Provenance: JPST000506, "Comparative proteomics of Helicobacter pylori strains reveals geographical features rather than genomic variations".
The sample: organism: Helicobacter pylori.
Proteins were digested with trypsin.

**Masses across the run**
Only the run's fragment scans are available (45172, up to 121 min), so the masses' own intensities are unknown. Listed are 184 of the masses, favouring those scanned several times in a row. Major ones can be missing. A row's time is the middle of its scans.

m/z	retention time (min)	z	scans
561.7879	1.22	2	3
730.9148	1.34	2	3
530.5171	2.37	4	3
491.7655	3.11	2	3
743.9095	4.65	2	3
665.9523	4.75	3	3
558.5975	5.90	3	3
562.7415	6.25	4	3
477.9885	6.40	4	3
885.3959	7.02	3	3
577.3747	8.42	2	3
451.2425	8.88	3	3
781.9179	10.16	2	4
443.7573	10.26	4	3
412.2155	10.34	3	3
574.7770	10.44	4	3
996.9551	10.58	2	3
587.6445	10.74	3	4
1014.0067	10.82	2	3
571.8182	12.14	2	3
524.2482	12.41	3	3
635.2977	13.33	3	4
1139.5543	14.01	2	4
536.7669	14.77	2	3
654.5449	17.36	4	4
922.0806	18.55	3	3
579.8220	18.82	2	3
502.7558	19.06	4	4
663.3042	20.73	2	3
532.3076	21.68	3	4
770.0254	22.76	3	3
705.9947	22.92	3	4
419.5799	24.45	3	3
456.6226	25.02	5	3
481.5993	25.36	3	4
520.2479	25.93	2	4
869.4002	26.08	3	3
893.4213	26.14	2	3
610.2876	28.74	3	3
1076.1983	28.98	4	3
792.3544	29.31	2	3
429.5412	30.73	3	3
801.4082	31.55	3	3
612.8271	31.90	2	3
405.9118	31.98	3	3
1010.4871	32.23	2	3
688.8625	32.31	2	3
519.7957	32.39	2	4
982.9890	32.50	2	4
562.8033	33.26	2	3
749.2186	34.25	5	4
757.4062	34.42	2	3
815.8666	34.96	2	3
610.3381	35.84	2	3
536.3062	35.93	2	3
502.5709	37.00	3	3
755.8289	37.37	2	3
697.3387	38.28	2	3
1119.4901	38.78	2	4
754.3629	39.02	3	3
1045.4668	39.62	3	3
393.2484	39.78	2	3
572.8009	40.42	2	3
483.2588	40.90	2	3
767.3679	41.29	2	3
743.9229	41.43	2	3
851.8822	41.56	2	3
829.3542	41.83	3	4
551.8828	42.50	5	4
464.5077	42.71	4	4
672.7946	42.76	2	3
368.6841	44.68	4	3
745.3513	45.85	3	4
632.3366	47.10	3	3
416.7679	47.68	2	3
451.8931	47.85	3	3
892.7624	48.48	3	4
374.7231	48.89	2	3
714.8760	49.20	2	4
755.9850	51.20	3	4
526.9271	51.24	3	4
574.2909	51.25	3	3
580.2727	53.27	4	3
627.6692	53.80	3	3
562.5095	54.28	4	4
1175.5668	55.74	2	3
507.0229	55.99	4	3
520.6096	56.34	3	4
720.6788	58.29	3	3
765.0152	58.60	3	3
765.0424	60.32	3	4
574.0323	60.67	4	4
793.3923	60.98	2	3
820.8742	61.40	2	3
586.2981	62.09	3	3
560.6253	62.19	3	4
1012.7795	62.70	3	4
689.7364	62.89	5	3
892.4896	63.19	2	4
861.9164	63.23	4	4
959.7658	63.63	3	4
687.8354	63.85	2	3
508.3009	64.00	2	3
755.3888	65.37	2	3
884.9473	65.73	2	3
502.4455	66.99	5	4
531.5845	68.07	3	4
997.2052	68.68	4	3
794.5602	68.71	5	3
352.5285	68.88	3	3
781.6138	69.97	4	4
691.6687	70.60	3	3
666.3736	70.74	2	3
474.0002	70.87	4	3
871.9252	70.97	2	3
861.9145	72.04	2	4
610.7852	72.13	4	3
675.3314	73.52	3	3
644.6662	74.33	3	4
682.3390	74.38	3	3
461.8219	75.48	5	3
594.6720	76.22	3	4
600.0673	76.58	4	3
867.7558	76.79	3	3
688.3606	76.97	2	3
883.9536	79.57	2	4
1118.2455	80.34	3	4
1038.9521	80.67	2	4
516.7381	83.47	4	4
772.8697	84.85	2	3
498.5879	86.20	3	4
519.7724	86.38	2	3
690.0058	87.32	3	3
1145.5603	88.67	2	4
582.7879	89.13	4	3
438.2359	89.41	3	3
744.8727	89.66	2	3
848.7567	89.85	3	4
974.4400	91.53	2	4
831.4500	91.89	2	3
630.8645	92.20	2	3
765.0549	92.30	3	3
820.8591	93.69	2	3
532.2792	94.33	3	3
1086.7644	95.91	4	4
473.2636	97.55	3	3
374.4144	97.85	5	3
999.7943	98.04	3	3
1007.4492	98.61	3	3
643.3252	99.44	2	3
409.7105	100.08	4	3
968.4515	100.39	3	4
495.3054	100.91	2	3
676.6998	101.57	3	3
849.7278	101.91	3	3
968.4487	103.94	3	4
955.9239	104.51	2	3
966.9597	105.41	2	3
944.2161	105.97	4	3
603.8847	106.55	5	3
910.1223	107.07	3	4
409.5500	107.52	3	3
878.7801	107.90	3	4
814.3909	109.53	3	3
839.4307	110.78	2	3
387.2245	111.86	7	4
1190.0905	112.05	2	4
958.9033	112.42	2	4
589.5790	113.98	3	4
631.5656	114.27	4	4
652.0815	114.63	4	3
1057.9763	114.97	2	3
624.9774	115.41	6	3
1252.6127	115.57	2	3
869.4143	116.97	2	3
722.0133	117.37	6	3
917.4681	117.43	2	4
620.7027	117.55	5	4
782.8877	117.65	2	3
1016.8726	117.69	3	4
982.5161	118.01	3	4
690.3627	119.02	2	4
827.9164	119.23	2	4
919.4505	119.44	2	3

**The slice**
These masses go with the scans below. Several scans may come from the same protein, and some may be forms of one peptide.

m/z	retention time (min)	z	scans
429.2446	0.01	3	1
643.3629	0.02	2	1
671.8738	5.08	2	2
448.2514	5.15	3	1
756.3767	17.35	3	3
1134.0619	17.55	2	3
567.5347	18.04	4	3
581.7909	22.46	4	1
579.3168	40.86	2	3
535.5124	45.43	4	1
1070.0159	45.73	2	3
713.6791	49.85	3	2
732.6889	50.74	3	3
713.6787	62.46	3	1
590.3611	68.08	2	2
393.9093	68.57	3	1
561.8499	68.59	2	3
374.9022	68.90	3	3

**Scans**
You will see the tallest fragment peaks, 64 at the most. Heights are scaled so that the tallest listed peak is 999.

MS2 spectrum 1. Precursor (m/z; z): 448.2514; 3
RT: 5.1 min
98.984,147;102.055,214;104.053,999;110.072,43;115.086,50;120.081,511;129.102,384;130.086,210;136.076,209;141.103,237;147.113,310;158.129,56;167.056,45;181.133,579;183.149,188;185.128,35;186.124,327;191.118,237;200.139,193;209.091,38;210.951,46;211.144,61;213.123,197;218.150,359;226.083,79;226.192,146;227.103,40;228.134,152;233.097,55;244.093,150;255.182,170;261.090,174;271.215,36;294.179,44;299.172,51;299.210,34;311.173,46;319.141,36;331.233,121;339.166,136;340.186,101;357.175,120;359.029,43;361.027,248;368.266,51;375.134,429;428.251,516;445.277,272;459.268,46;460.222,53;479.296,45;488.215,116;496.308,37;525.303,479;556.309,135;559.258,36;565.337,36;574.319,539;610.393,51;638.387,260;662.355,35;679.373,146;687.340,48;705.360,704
Fragment assignments: {"147.113": "y(1)", "218.150": "y(2)", "331.233": "y(3)", "445.277": "y(4)", "574.319": "y(5)", "705.360": "y(6)", "186.124": "b(1)", "299.210": "b(2)", "428.251": "b(3)", "525.303": "b(4)", "638.387": "b(5)", "129.102": "y(1)-18", "130.086": "y(1)-17", "200.139": "y(2)-18", "556.309": "y(5)-18", "141.103": "b(2)-18^2", "158.129": "a(1)", "271.215": "a(2)", "610.393": "a(5)", "183.149": "internal-PI-28", "185.128": "internal-LA", "209.091": "internal-EP-18", "211.144": "internal-PI", "226.083": "internal-EN-18", "227.103": "internal-EP", "228.134": "internal-NL", "233.097": "internal-ME-28", "244.093": "internal-EN", "261.090": "internal-ME", "299.172": "internal-NLA", "339.166": "internal-ENL-18", "340.186": "internal-IEP", "357.175": "internal-ENL", "375.134": "internal-MEN", "488.215": "internal-IMEN", "102.055": "Imm-E", "104.053": "Imm-M"}
Peptide: (cam)-KIEPIMENLAK
Assignment confidence: moderate, 80%
Alternative assignments: K(cam)IEPIMENLAK - very weak, 10%
The doubt is over which residue is modified.

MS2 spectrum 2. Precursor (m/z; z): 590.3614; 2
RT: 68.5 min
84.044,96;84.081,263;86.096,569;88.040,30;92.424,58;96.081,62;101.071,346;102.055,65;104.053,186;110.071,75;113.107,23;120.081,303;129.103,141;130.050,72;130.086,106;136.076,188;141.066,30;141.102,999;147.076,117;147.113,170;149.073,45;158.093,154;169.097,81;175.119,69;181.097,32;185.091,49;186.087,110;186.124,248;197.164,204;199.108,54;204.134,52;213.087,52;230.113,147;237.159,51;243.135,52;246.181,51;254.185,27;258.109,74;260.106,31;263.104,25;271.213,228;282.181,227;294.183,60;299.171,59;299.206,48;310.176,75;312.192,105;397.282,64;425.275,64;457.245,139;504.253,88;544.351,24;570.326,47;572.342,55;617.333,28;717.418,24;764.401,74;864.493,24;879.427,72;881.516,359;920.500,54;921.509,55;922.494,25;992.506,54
Fragment assignments: {"147.113": "y(1)", "310.176": "y(2)", "457.245": "y(3)", "570.326": "y(4)", "881.516": "y(7)", "186.124": "b(1)", "299.206": "b(2)", "129.103": "y(1)-18", "130.086": "y(1)-17", "864.493": "y(7)-17", "282.181": "b(2)-17", "271.213": "a(2)", "294.183": "internal-IPT-18", "312.192": "internal-IPT", "425.275": "internal-IPTL", "572.342": "internal-PTLIF", "84.081": "Imm-K-17", "86.096": "Imm-L/I", "120.081": "Imm-F", "136.076": "Imm-Y"}
Peptide: (cam)-KIPTLIFYK
Assignment confidence: moderate, 65%
Alternative assignments: K(cam)IPTLIFYK - very weak, 25%
The doubt is over which residue is modified.

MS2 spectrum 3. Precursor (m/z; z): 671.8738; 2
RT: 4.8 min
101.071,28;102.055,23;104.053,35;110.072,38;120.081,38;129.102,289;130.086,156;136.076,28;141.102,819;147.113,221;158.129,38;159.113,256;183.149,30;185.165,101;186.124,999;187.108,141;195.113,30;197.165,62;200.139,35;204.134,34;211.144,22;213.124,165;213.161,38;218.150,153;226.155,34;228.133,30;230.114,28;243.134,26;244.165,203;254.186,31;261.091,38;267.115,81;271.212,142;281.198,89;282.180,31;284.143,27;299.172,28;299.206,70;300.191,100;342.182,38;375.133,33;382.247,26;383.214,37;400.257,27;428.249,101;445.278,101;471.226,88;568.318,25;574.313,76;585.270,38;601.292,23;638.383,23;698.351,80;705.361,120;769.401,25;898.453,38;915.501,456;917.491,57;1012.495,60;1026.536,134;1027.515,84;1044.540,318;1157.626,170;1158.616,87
Fragment assignments: {"147.113": "y(1)", "218.150": "y(2)", "445.278": "y(4)", "574.313": "y(5)", "705.361": "y(6)", "915.501": "y(8)", "1044.540": "y(9)", "1157.626": "y(10)", "186.124": "b(1)", "299.206": "b(2)", "428.249": "b(3)", "638.383": "b(5)", "898.453": "b(7)", "1012.495": "b(8)", "129.102": "y(1)-18", "130.086": "y(1)-17", "200.139": "y(2)-18", "1026.536": "y(9)-18", "1027.515": "y(9)-17", "281.198": "b(2)-18", "282.180": "b(2)-17", "158.129": "a(1)", "271.212": "a(2)", "400.257": "a(3)", "183.149": "internal-PI-28", "211.144": "internal-PI", "228.133": "internal-NL", "243.134": "internal-IE", "261.091": "internal-ME", "299.172": "internal-NLA", "342.182": "internal-PIM", "375.133": "internal-MEN", "471.226": "internal-EPIM", "585.270": "internal-PIMEN", "698.351": "internal-PIMENL", "102.055": "Imm-E", "104.053": "Imm-M"}
Peptide: (cam)-KIEPIMENLAK
Assignment confidence: moderate, 80%
Alternative assignments: K(cam)IEPIMENLAK - very weak, 10%
The doubt is over which residue is modified.

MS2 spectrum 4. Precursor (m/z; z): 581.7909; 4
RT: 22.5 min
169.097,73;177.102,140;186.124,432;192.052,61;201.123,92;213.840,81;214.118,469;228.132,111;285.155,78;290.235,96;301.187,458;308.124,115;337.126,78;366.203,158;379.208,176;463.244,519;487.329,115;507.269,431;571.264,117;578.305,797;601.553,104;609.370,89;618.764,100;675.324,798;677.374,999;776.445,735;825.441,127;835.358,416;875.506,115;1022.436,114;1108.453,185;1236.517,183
Fragment assignments: {"463.244": "y(3)", "675.324": "y(5)", "835.358": "y(6)", "1108.453": "y(8)", "1236.517": "y(10)", "618.764": "y(10)^2", "379.208": "b(3)", "507.269": "b(4)", "578.305": "b(5)", "677.374": "b(6)", "776.445": "b(7)", "875.506": "b(8)", "186.124": "internal-VN-28", "214.118": "internal-VN", "228.132": "internal-VGA"}
Peptide: (cam)-IAHQAVVVNVGASWC(cam)PDC(cam)RK
Assignment confidence: weak, 60%
Alternative assignments: IAH(cam)QAVVVNVGASWC(cam)PDC(cam)RK - very weak, 10%
The doubt is over which residue is modified.

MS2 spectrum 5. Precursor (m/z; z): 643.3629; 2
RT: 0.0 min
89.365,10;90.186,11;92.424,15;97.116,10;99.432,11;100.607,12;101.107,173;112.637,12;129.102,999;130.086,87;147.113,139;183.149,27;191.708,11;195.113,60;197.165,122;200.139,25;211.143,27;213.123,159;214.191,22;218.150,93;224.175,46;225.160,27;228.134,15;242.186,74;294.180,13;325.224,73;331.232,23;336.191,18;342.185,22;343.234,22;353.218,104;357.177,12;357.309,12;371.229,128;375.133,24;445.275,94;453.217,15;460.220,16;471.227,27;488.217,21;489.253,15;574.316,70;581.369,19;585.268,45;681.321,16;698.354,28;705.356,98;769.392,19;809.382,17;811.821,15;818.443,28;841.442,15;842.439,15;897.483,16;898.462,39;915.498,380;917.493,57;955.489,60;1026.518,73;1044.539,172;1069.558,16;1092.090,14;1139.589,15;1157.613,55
Fragment assignments: {"147.113": "y(1)", "218.150": "y(2)", "331.232": "y(3)", "445.275": "y(4)", "574.316": "y(5)", "705.356": "y(6)", "818.443": "y(7)", "915.498": "y(8)", "1044.539": "y(9)", "1157.613": "y(10)", "242.186": "b(2)", "371.229": "b(3)", "581.369": "b(5)", "841.442": "b(7)", "955.489": "b(8)", "129.102": "y(1)-18", "130.086": "y(1)-17", "200.139": "y(2)-18", "897.483": "y(8)-18", "898.462": "y(8)-17", "1026.518": "y(9)-18", "224.175": "b(2)-18", "225.160": "b(2)-17", "353.218": "b(3)-18", "101.107": "a(1)", "214.191": "a(2)", "343.234": "a(3)", "183.149": "internal-PI-28", "211.143": "internal-PI", "228.134": "internal-NL", "342.185": "internal-PIM", "357.177": "internal-ENL", "375.133": "internal-MEN", "471.227": "internal-EPIM", "488.217": "internal-IMEN", "585.268": "internal-PIMEN", "698.354": "internal-PIMENL", "842.439": "b(7) M+1"}
Peptide: KIEPIMENLAK
Assignment confidence: very strong, 99%

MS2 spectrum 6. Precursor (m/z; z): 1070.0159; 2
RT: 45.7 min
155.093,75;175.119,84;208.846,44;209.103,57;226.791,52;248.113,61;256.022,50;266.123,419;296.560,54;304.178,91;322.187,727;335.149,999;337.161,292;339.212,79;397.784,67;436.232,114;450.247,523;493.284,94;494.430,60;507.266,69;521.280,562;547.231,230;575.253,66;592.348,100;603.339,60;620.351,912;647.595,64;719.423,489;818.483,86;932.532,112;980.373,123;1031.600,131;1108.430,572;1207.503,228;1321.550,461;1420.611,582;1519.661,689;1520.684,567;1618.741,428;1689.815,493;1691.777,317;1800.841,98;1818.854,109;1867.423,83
Fragment assignments: {"175.119": "y(1)", "335.149": "y(2)", "547.231": "y(4)", "980.373": "y(7)", "1108.430": "y(9)", "1207.503": "y(10)", "1321.550": "y(11)", "1420.611": "y(12)", "1519.661": "y(13)", "1618.741": "y(14)", "322.187": "b(3)", "450.247": "b(4)", "521.280": "b(5)", "620.351": "b(6)", "719.423": "b(7)", "818.483": "b(8)", "932.532": "b(9)", "1031.600": "b(10)", "304.178": "b(3)-18", "209.103": "internal-AH", "266.123": "internal-HQ", "337.161": "internal-AHQ", "436.232": "internal-HQAV"}
Peptide: IAHQAVVVNVGASWC(cam)PDC(cam)R
Assignment confidence: very strong, 99%

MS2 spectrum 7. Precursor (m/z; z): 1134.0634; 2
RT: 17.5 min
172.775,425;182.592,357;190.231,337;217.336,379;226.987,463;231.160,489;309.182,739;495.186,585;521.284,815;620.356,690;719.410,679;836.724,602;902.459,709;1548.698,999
Compared with scan 6, this peptide measures about 128.09 Da heavier. Shared peaks include scan 6's b(5), b(6) and b(7). Moved by the same mass: that scan's y(12) to 1548.698 (y(13) here).
Fragment assignments: {"1548.698": "y(13)", "521.284": "b(5)", "620.356": "b(6)", "719.410": "b(7)"}
Peptide: IAHQAVVVNVGASWC(cam)PDC(cam)RK
Assignment confidence: weak, 60%

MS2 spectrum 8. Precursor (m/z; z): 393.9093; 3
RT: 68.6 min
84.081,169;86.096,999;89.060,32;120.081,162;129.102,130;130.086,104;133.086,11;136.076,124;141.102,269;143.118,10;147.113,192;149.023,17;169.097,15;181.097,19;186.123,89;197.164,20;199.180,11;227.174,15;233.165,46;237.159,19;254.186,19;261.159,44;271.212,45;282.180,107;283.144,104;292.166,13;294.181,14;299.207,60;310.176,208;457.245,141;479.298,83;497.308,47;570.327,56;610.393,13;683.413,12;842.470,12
Fragment assignments: {"147.113": "y(1)", "310.176": "y(2)", "457.245": "y(3)", "570.327": "y(4)", "683.413": "y(5)", "186.123": "b(1)", "299.207": "b(2)", "497.308": "b(4)", "610.393": "b(5)", "129.102": "y(1)-18", "130.086": "y(1)-17", "292.166": "y(2)-18", "282.180": "b(2)-17", "141.102": "b(2)-18^2", "479.298": "b(4)-18", "271.212": "a(2)", "199.180": "internal-LI-28", "227.174": "internal-LI", "233.165": "internal-IF-28", "261.159": "internal-IF", "84.081": "Imm-K-17", "86.096": "Imm-L/I", "120.081": "Imm-F", "136.076": "Imm-Y"}
Peptide: (cam)-KIPTLIFYK
Assignment confidence: moderate, 80%
Alternative assignments: K(cam)IPTLIFYK - very weak, 5%
The doubt is over which residue is modified.

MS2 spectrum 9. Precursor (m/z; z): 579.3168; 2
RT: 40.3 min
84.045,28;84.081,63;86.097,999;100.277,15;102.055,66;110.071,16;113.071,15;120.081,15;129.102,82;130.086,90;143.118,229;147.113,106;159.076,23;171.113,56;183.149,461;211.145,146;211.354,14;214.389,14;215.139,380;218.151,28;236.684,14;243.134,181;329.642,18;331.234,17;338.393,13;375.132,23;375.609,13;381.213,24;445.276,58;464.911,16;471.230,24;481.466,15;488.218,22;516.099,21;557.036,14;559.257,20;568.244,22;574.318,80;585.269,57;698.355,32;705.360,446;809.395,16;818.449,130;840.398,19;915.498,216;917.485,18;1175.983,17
Compared with scan 5, the neutral mass is about 128.09 Da lighter. Shared peaks include that scan's y(1), y(2), y(3), y(4), y(5), y(6), y(7) and y(8). Shifted by that mass: that scan's b(3) to 243.134 (b(2) here).
Fragment assignments: {"147.113": "y(1)", "218.151": "y(2)", "331.234": "y(3)", "445.276": "y(4)", "574.318": "y(5)", "705.360": "y(6)", "818.449": "y(7)", "915.498": "y(8)", "243.134": "b(2)", "129.102": "y(1)-18", "130.086": "y(1)-17", "809.395": "b(7)-18", "215.139": "a(2)", "183.149": "internal-PI-28", "211.145": "internal-PI", "375.132": "internal-MEN", "471.230": "internal-EPIM", "488.218": "internal-IMEN", "585.269": "internal-PIMEN", "698.355": "internal-PIMENL", "84.045": "Imm-E-18", "84.081": "Imm-K-17", "86.097": "Imm-L/I", "102.055": "Imm-E"}
Peptide: IEPIMENLAK
Assignment confidence: very strong, 99%

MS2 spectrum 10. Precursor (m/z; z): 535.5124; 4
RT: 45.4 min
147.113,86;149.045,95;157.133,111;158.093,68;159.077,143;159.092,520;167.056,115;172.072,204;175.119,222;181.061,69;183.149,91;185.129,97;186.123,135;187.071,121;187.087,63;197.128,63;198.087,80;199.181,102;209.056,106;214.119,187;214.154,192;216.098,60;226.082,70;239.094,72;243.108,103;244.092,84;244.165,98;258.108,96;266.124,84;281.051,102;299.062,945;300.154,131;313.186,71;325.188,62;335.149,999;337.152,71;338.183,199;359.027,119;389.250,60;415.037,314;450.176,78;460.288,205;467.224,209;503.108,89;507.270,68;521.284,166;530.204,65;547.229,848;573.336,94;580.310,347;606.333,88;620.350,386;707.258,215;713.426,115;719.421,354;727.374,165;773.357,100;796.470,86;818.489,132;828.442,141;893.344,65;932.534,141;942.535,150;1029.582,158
Same neutral mass as scan 6, in a different charge state and at about the same time. Recurring here: that scan's b(5), b(6), b(7), b(8), b(9), y(1), y(2) and y(4).
Fragment assignments: {"175.119": "y(1)", "335.149": "y(2)", "450.176": "y(3)", "547.229": "y(4)", "707.258": "y(5)", "893.344": "y(6)", "185.129": "b(2)", "521.284": "b(5)", "620.350": "b(6)", "719.421": "b(7)", "818.489": "b(8)", "932.534": "b(9)", "158.093": "y(1)-17", "530.204": "y(4)-17", "157.133": "a(2)", "159.077": "internal-AS", "186.123": "internal-VN-28", "198.087": "internal-GAS-18", "214.119": "internal-VN", "216.098": "internal-GAS", "266.124": "internal-HQ", "313.186": "internal-VVN", "159.092": "Imm-W"}
Peptide: IAHQAVVVNVGASWC(cam)PDC(cam)R
Assignment confidence: very strong, 99%

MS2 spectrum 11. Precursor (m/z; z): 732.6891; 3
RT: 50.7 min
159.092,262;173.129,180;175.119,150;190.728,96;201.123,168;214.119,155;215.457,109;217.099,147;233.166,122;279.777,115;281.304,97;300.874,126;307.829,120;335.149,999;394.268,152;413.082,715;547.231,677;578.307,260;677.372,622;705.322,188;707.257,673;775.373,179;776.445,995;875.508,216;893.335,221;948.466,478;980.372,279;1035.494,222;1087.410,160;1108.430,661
Fragment assignments: {"175.119": "y(1)", "335.149": "y(2)", "547.231": "y(4)", "707.257": "y(5)", "893.335": "y(6)", "980.372": "y(7)", "1108.430": "y(9)", "578.307": "b(5)", "677.372": "b(6)", "776.445": "b(7)", "875.508": "b(8)", "214.119": "internal-VN", "159.092": "Imm-W"}
Peptide: IAH(cam)QAVVVNVGASWC(cam)PDC(cam)R
Assignment confidence: very weak, 35%
Alternative assignments: (cam)-IAHQAVVVNVGASWC(cam)PDC(cam)R - very weak, 30%
The doubt is over which residue is modified.

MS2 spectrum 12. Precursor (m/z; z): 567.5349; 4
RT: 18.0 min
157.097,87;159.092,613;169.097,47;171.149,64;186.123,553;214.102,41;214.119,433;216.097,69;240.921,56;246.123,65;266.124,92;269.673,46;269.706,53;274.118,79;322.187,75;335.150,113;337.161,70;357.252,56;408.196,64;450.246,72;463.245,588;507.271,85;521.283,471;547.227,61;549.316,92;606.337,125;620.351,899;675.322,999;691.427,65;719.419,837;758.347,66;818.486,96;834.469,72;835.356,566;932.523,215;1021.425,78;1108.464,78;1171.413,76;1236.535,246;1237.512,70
Relative to scan 10, the neutral mass is about 128.09 Da heavier. Recurring here: scan 10's b(5), b(6), b(7), b(8) and b(9). Shifted by that mass: scan 10's y(2) to 463.245 (y(3) here), y(4) to 675.322 (y(5) here), y(5) to 835.356 (y(6) here), y(6) to 1021.425 (y(7) here).
Fragment assignments: {"463.245": "y(3)", "675.322": "y(5)", "835.356": "y(6)", "1021.425": "y(7)", "1108.464": "y(8)", "322.187": "b(3)", "450.246": "b(4)", "521.283": "b(5)", "620.351": "b(6)", "719.419": "b(7)", "818.486": "b(8)", "932.523": "b(9)", "691.427": "a(7)", "157.097": "internal-VG", "186.123": "internal-VN-28", "214.119": "internal-VN", "216.097": "internal-GAS", "246.123": "internal-SW-28", "266.124": "internal-HQ", "274.118": "internal-SW", "337.161": "internal-AHQ", "408.196": "internal-AHQA", "159.092": "Imm-W"}
Peptide: IAHQAVVVNVGASWC(cam)PDC(cam)RK
Assignment confidence: very strong, 99%

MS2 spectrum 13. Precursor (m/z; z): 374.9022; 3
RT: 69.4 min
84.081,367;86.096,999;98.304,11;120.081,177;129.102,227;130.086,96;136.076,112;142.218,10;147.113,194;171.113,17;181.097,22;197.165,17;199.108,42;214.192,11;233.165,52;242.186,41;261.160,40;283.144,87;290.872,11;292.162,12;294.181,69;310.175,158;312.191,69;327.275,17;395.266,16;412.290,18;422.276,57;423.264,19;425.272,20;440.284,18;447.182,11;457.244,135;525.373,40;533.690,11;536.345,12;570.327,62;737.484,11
Fragment assignments: {"147.113": "y(1)", "310.175": "y(2)", "457.244": "y(3)", "570.327": "y(4)", "242.186": "b(2)", "440.284": "b(4)", "129.102": "y(1)-18", "130.086": "y(1)-17", "292.162": "y(2)-18", "422.276": "b(4)-18", "423.264": "b(4)-17", "536.345": "b(5)-17", "214.192": "a(2)", "412.290": "a(4)", "171.113": "internal-PT-28", "181.097": "internal-PT-18", "199.108": "internal-PT", "233.165": "internal-IF-28", "261.160": "internal-IF", "294.181": "internal-IPT-18", "312.191": "internal-IPT", "425.272": "internal-IPTL", "84.081": "Imm-K-17", "86.096": "Imm-L/I", "120.081": "Imm-F", "136.076": "Imm-Y"}
Peptide: KIPTLIFYK
Assignment confidence: very strong, 99%

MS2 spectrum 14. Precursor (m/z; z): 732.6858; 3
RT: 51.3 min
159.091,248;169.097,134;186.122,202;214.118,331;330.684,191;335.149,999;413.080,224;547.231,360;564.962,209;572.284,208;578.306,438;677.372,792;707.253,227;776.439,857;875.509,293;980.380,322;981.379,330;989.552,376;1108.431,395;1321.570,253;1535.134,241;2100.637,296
Fragment assignments: {"335.149": "y(2)", "547.231": "y(4)", "707.253": "y(5)", "980.380": "y(7)", "1108.431": "y(9)", "578.306": "b(5)", "677.372": "b(6)", "776.439": "b(7)", "875.509": "b(8)", "989.552": "b(9)", "186.122": "internal-VN-28", "214.118": "internal-VN", "159.091": "Imm-W", "981.379": "y(7) M+1"}
Peptide: IAH(cam)QAVVVNVGASWC(cam)PDC(cam)R
Assignment confidence: very weak, 35%
Alternative assignments: (cam)-IAHQAVVVNVGASWC(cam)PDC(cam)R - very weak, 30%
The doubt is over which residue is modified.

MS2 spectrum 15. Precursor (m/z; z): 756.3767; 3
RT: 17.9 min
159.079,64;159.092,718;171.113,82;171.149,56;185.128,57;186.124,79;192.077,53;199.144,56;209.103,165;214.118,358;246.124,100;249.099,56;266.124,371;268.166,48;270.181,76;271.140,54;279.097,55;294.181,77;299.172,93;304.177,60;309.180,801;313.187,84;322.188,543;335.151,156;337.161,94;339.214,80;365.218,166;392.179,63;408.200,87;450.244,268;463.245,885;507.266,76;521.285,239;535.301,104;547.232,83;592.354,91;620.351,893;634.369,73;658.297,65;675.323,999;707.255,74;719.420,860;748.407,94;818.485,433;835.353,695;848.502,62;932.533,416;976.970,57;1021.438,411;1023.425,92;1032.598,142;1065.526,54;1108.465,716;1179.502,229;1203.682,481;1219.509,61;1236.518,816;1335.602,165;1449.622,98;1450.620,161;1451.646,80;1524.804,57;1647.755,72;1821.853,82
Same neutral mass as scan 12, at another charge and at about the same time. The peaks in common include scan 12's b(7), b(8), b(9), y(3), y(5), y(6), y(7) and y(8).
Fragment assignments: {"463.245": "y(3)", "675.323": "y(5)", "835.353": "y(6)", "1021.438": "y(7)", "1108.465": "y(8)", "1179.502": "y(9)", "1236.518": "y(10)", "1335.602": "y(11)", "1449.622": "y(12)", "1647.755": "y(14)", "185.128": "b(2)", "322.188": "b(3)", "450.244": "b(4)", "521.285": "b(5)", "620.351": "b(6)", "719.420": "b(7)", "818.485": "b(8)", "932.533": "b(9)", "658.297": "y(5)-17", "1219.509": "y(10)-17", "304.177": "b(3)-18", "592.354": "a(6)", "171.113": "internal-AV", "171.149": "internal-VV-28", "186.124": "internal-VN-28", "199.144": "internal-VV", "209.103": "internal-AH", "214.118": "internal-VN", "266.124": "internal-HQ", "270.181": "internal-AVV", "271.140": "internal-NVG", "299.172": "internal-QAV", "313.187": "internal-VVN", "337.161": "internal-AHQ", "408.200": "internal-AHQA", "159.092": "Imm-W", "1450.620": "y(12) M+1"}
Peptide: IAHQAVVVNVGASWC(cam)PDC(cam)RK
Assignment confidence: very strong, 99%

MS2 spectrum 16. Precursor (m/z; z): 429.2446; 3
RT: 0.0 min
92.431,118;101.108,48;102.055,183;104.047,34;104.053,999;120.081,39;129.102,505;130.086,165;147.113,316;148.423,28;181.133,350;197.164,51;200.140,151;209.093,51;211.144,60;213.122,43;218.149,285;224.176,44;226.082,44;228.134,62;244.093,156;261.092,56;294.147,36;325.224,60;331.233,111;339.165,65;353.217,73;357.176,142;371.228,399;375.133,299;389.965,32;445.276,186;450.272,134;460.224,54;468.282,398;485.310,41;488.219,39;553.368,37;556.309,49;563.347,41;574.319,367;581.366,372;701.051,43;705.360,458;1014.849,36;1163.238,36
The same neutral mass as scan 5, in a different charge state and at about the same time. Recurring here: that scan's b(3), b(5), y(1), y(2), y(3), y(4), y(5) and y(6).
Fragment assignments: {"147.113": "y(1)", "218.149": "y(2)", "331.233": "y(3)", "445.276": "y(4)", "574.319": "y(5)", "705.360": "y(6)", "371.228": "b(3)", "468.282": "b(4)", "581.366": "b(5)", "129.102": "y(1)-18", "130.086": "y(1)-17", "200.140": "y(2)-18", "556.309": "y(5)-18", "224.176": "b(2)-18", "353.217": "b(3)-18", "450.272": "b(4)-18", "101.108": "a(1)", "553.368": "a(5)", "211.144": "internal-PI", "226.082": "internal-EN-18", "228.134": "internal-NL", "244.093": "internal-EN", "261.092": "internal-ME", "339.165": "internal-ENL-18", "357.176": "internal-ENL", "375.133": "internal-MEN", "488.219": "internal-IMEN", "102.055": "Imm-E", "104.053": "Imm-M"}
Peptide: KIEPIMENLAK
Assignment confidence: very strong, 99%

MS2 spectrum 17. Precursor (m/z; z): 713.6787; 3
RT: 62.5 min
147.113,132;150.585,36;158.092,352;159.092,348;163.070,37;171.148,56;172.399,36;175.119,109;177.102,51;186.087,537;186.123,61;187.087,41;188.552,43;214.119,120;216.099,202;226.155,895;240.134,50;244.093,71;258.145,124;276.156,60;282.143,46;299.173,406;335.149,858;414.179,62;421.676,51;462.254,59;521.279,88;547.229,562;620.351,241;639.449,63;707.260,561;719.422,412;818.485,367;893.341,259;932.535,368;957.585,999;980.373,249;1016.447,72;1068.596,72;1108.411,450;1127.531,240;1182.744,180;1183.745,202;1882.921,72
The same neutral mass as scan 6, in a different charge state, but 17 min later. The peaks in common include scan 6's b(6), b(7), b(8), b(9), y(1), y(2), y(4) and y(7).
Fragment assignments: {"175.119": "y(1)", "335.149": "y(2)", "547.229": "y(4)", "707.260": "y(5)", "893.341": "y(6)", "980.373": "y(7)", "521.279": "b(5)", "620.351": "b(6)", "719.422": "b(7)", "818.485": "b(8)", "932.535": "b(9)", "158.092": "y(1)-17", "186.123": "internal-VN-28", "214.119": "internal-VN", "216.099": "internal-GAS", "299.173": "internal-QAV", "159.092": "Imm-W"}
Peptide: IAHQAVVVNVGASWC(cam)PDC(cam)R
Assignment confidence: very strong, 99%

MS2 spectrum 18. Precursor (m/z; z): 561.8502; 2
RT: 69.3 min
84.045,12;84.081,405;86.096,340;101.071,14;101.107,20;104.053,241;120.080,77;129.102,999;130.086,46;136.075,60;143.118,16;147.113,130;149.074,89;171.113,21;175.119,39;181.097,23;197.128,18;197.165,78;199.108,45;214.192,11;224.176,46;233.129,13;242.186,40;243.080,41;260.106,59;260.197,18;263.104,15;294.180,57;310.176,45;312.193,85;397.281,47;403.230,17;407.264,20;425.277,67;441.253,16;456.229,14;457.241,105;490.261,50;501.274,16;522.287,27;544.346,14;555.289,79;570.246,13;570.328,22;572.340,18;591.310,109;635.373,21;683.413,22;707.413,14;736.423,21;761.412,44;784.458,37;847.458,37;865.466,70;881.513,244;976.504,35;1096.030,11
The same neutral mass as scan 13, at another charge and at about the same time. The peaks in common include that scan's b(2), y(1), y(2), y(3) and y(4).
Fragment assignments: {"147.113": "y(1)", "310.176": "y(2)", "457.241": "y(3)", "570.328": "y(4)", "683.413": "y(5)", "784.458": "y(6)", "881.513": "y(7)", "441.253": "y(7)^2", "242.186": "b(2)", "407.264": "b(7)^2", "129.102": "y(1)-18", "130.086": "y(1)-17", "224.176": "b(2)-18", "101.107": "a(1)", "214.192": "a(2)", "294.180": "internal-IPT-18", "312.193": "internal-IPT", "425.277": "internal-IPTL", "572.340": "internal-PTLIF", "84.081": "Imm-K-17", "86.096": "Imm-L/I", "120.080": "Imm-F", "136.075": "Imm-Y"}
Peptide: KIPTLIFYK
Assignment confidence: very strong, 99%
Further peaks fit a co-eluting peptide: MQETLDFIK, charge 2, m/z 562.79; its peaks: b(2) 260.106, y(2) 260.197, y(4) 522.287, y(5) 635.373, y(6) 736.423, y(7) 865.466

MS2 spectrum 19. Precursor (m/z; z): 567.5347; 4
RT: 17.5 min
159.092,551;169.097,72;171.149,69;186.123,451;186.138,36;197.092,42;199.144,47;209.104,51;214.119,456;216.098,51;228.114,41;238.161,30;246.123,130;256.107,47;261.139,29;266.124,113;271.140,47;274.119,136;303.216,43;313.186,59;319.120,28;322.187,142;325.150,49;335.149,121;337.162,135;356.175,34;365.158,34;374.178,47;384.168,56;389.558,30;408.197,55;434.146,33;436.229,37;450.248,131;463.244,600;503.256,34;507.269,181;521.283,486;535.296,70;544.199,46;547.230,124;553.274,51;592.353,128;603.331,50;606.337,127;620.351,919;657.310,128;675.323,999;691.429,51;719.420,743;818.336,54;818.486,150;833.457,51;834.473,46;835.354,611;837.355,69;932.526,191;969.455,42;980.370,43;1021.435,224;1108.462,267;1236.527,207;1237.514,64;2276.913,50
Same precursor as scan 12. The peaks in common include scan 12's b(7), b(8), b(9), y(3), y(5), y(6), y(7) and y(8).
Fragment assignments: {"303.216": "y(2)", "463.244": "y(3)", "675.323": "y(5)", "835.354": "y(6)", "1021.435": "y(7)", "1108.462": "y(8)", "1236.527": "y(10)", "322.187": "b(3)", "450.248": "b(4)", "521.283": "b(5)", "620.351": "b(6)", "719.420": "b(7)", "818.486": "b(8)", "932.526": "b(9)", "657.310": "y(5)-18", "818.336": "y(6)-17", "603.331": "b(6)-17", "592.353": "a(6)", "691.429": "a(7)", "171.149": "internal-VV-28", "186.123": "internal-VN-28", "199.144": "internal-VV", "209.104": "internal-AH", "214.119": "internal-VN", "216.098": "internal-GAS", "246.123": "internal-SW-28", "256.107": "internal-SW-18", "266.124": "internal-HQ", "271.140": "internal-NVG", "274.119": "internal-SW", "313.186": "internal-VVN", "337.162": "internal-AHQ", "408.197": "internal-AHQA", "434.146": "internal-SWC(cam)", "436.229": "internal-HQAV", "159.092": "Imm-W"}
Peptide: IAHQAVVVNVGASWC(cam)PDC(cam)RK
Assignment confidence: very strong, 99%

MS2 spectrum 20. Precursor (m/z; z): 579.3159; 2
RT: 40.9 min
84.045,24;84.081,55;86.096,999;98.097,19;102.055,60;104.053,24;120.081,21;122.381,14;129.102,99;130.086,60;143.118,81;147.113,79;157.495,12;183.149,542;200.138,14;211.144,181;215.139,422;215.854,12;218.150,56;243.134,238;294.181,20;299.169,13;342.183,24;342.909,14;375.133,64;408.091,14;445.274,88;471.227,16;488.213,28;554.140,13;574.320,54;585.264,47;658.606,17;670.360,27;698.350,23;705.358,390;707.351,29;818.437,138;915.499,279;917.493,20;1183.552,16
The same precursor as scan 9. The peaks in common include that scan's b(2), y(1), y(2), y(4), y(5), y(6), y(7) and y(8).
Fragment assignments: {"147.113": "y(1)", "218.150": "y(2)", "445.274": "y(4)", "574.320": "y(5)", "705.358": "y(6)", "818.437": "y(7)", "915.499": "y(8)", "243.134": "b(2)", "129.102": "y(1)-18", "130.086": "y(1)-17", "200.138": "y(2)-18", "215.139": "a(2)", "183.149": "internal-PI-28", "211.144": "internal-PI", "299.169": "internal-NLA", "342.183": "internal-PIM", "375.133": "internal-MEN", "471.227": "internal-EPIM", "698.350": "internal-PIMENL", "84.045": "Imm-E-18", "84.081": "Imm-K-17", "86.096": "Imm-L/I", "102.055": "Imm-E", "104.053": "Imm-M"}
Peptide: IEPIMENLAK
Assignment confidence: very strong, 99%

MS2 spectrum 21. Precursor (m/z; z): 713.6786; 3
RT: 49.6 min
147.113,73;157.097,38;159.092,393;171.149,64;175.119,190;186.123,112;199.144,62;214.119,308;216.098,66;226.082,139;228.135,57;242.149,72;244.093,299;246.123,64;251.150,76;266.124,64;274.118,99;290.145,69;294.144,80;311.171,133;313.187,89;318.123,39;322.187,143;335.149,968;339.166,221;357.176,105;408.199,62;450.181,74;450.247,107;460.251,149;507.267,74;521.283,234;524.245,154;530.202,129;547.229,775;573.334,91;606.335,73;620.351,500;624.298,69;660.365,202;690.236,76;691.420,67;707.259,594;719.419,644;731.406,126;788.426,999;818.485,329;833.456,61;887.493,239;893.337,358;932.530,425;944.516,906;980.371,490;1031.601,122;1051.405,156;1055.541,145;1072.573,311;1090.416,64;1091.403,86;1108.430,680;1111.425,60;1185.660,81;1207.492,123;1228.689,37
Same precursor as scan 17, but 13 min earlier. The peaks in common include that scan's b(8), b(9), y(1), y(2), y(4), y(5), y(6) and y(7).
Fragment assignments: {"175.119": "y(1)", "335.149": "y(2)", "450.181": "y(3)", "547.229": "y(4)", "274.118": "y(4)^2", "707.259": "y(5)", "893.337": "y(6)", "980.371": "y(7)", "1051.405": "y(8)", "1108.430": "y(9)", "1207.492": "y(10)", "322.187": "b(3)", "450.247": "b(4)", "521.283": "b(5)", "620.351": "b(6)", "719.419": "b(7)", "818.485": "b(8)", "932.530": "b(9)", "1031.601": "b(10)", "318.123": "y(2)-17", "530.202": "y(4)-17", "690.236": "y(5)-17", "1090.416": "y(9)-18", "1091.403": "y(9)-17", "1228.689": "b(13)-18", "691.420": "a(7)", "157.097": "internal-VG", "171.149": "internal-VV-28", "186.123": "internal-VN-28", "199.144": "internal-VV", "214.119": "internal-VN", "216.098": "internal-GAS", "228.135": "internal-VGA", "266.124": "internal-HQ", "313.187": "internal-VVN", "408.199": "internal-AHQA", "159.092": "Imm-W"}
Peptide: IAHQAVVVNVGASWC(cam)PDC(cam)R
Assignment confidence: very strong, 99%

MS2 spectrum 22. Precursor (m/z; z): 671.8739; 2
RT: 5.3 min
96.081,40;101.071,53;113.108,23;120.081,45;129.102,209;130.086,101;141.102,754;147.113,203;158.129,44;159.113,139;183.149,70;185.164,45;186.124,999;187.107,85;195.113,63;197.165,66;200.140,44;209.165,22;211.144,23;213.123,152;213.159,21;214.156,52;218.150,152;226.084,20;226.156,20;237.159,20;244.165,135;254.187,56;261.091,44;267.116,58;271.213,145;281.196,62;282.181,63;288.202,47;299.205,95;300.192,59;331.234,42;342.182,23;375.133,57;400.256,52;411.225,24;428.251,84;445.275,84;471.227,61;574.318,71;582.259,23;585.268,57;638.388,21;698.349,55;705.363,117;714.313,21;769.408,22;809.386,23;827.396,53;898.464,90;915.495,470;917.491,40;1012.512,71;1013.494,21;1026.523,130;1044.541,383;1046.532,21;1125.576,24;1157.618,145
Against scan 16, the neutral mass is about 57.02 Da heavier. Recurring here: scan 16's y(1), y(2), y(3), y(4), y(5) and y(6). Shifted by that mass: scan 16's b(3) to 428.251, b(5) to 638.388.
Fragment assignments: {"147.113": "y(1)", "218.150": "y(2)", "331.234": "y(3)", "445.275": "y(4)", "574.318": "y(5)", "705.363": "y(6)", "915.495": "y(8)", "1044.541": "y(9)", "1157.618": "y(10)", "186.124": "b(1)", "299.205": "b(2)", "428.251": "b(3)", "638.388": "b(5)", "898.464": "b(7)", "1012.512": "b(8)", "129.102": "y(1)-18", "130.086": "y(1)-17", "200.140": "y(2)-18", "1026.523": "y(9)-18", "281.196": "b(2)-18", "282.181": "b(2)-17", "411.225": "b(3)-17", "158.129": "a(1)", "271.213": "a(2)", "400.256": "a(3)", "183.149": "internal-PI-28", "211.144": "internal-PI", "261.091": "internal-ME", "342.182": "internal-PIM", "375.133": "internal-MEN", "471.227": "internal-EPIM", "585.268": "internal-PIMEN", "698.349": "internal-PIMENL"}
Peptide: (cam)-KIEPIMENLAK
Assignment confidence: moderate, 70%
Alternative assignments: K(cam)IEPIMENLAK - very weak, 20%
The doubt is over which residue is modified.

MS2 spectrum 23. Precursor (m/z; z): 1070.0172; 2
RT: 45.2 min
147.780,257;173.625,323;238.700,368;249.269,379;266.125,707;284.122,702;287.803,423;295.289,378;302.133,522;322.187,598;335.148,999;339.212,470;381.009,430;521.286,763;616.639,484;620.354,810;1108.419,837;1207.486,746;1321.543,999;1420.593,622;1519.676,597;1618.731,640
Same neutral mass as scan 10, at another charge and at about the same time. Shared peaks include scan 10's b(5), b(6) and y(2).
Fragment assignments: {"335.148": "y(2)", "1108.419": "y(9)", "1207.486": "y(10)", "1321.543": "y(11)", "1420.593": "y(12)", "1519.676": "y(13)", "1618.731": "y(14)", "322.187": "b(3)", "521.286": "b(5)", "620.354": "b(6)", "266.125": "internal-HQ"}
Peptide: IAHQAVVVNVGASWC(cam)PDC(cam)R
Assignment confidence: strong, 90%

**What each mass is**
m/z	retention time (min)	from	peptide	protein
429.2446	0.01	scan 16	KIEPIMENLAK	DUF953 domain-containing protein (A0A2T6Q139)
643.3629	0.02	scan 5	KIEPIMENLAK	DUF953 domain-containing protein (A0A2T6Q139)
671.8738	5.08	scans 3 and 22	(cam)-KIEPIMENLAK (site uncertain)	DUF953 domain-containing protein (A0A2T6Q139)
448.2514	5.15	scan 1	(cam)-KIEPIMENLAK (site uncertain)	DUF953 domain-containing protein (A0A2T6Q139)
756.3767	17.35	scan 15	IAHQAVVVNVGASWC(cam)PDC(cam)RK	DUF953 domain-containing protein (A0A2T6Q139)
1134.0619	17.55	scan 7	IAHQAVVVNVGASWC(cam)PDC(cam)RK (uncertain)	DUF953 domain-containing protein (A0A2T6Q139), if the peptide is right
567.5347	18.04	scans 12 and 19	IAHQAVVVNVGASWC(cam)PDC(cam)RK	DUF953 domain-containing protein (A0A2T6Q139)
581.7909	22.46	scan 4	(cam)-IAHQAVVVNVGASWC(cam)PDC(cam)RK (uncertain)	DUF953 domain-containing protein (A0A2T6Q139), if the peptide is right
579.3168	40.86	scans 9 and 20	IEPIMENLAK	DUF953 domain-containing protein (A0A2T6Q139)
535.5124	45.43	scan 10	IAHQAVVVNVGASWC(cam)PDC(cam)R	DUF953 domain-containing protein (A0A2T6Q139)
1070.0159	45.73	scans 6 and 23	IAHQAVVVNVGASWC(cam)PDC(cam)R	DUF953 domain-containing protein (A0A2T6Q139)
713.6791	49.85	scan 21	IAHQAVVVNVGASWC(cam)PDC(cam)R	DUF953 domain-containing protein (A0A2T6Q139)
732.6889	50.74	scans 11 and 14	IAH(cam)QAVVVNVGASWC(cam)PDC(cam)R (only a guess)	DUF953 domain-containing protein (A0A2T6Q139), if the peptide is right
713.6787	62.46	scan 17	IAHQAVVVNVGASWC(cam)PDC(cam)R	DUF953 domain-containing protein (A0A2T6Q139)
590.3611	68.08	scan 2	(cam)-KIPTLIFYK (site uncertain)	DUF953 domain-containing protein (A0A2T6Q139)
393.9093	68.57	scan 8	(cam)-KIPTLIFYK (site uncertain)	DUF953 domain-containing protein (A0A2T6Q139)
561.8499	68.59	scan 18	KIPTLIFYK	DUF953 domain-containing protein (A0A2T6Q139)
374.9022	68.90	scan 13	KIPTLIFYK	DUF953 domain-containing protein (A0A2T6Q139)

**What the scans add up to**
- Scans 1, 2, 3, 5, 6, 8, 9, 10, 12, 13, 15, 16, 17, 18, 19, 20, 21, 22 and 23: 5 peptides of DUF953 domain-containing protein (C2R72_00835, A0A2T6Q139). These scans cover residues 14-43 and 70-78 of its 104 residues. Scans 4, 7, 11 and 14 may belong here too.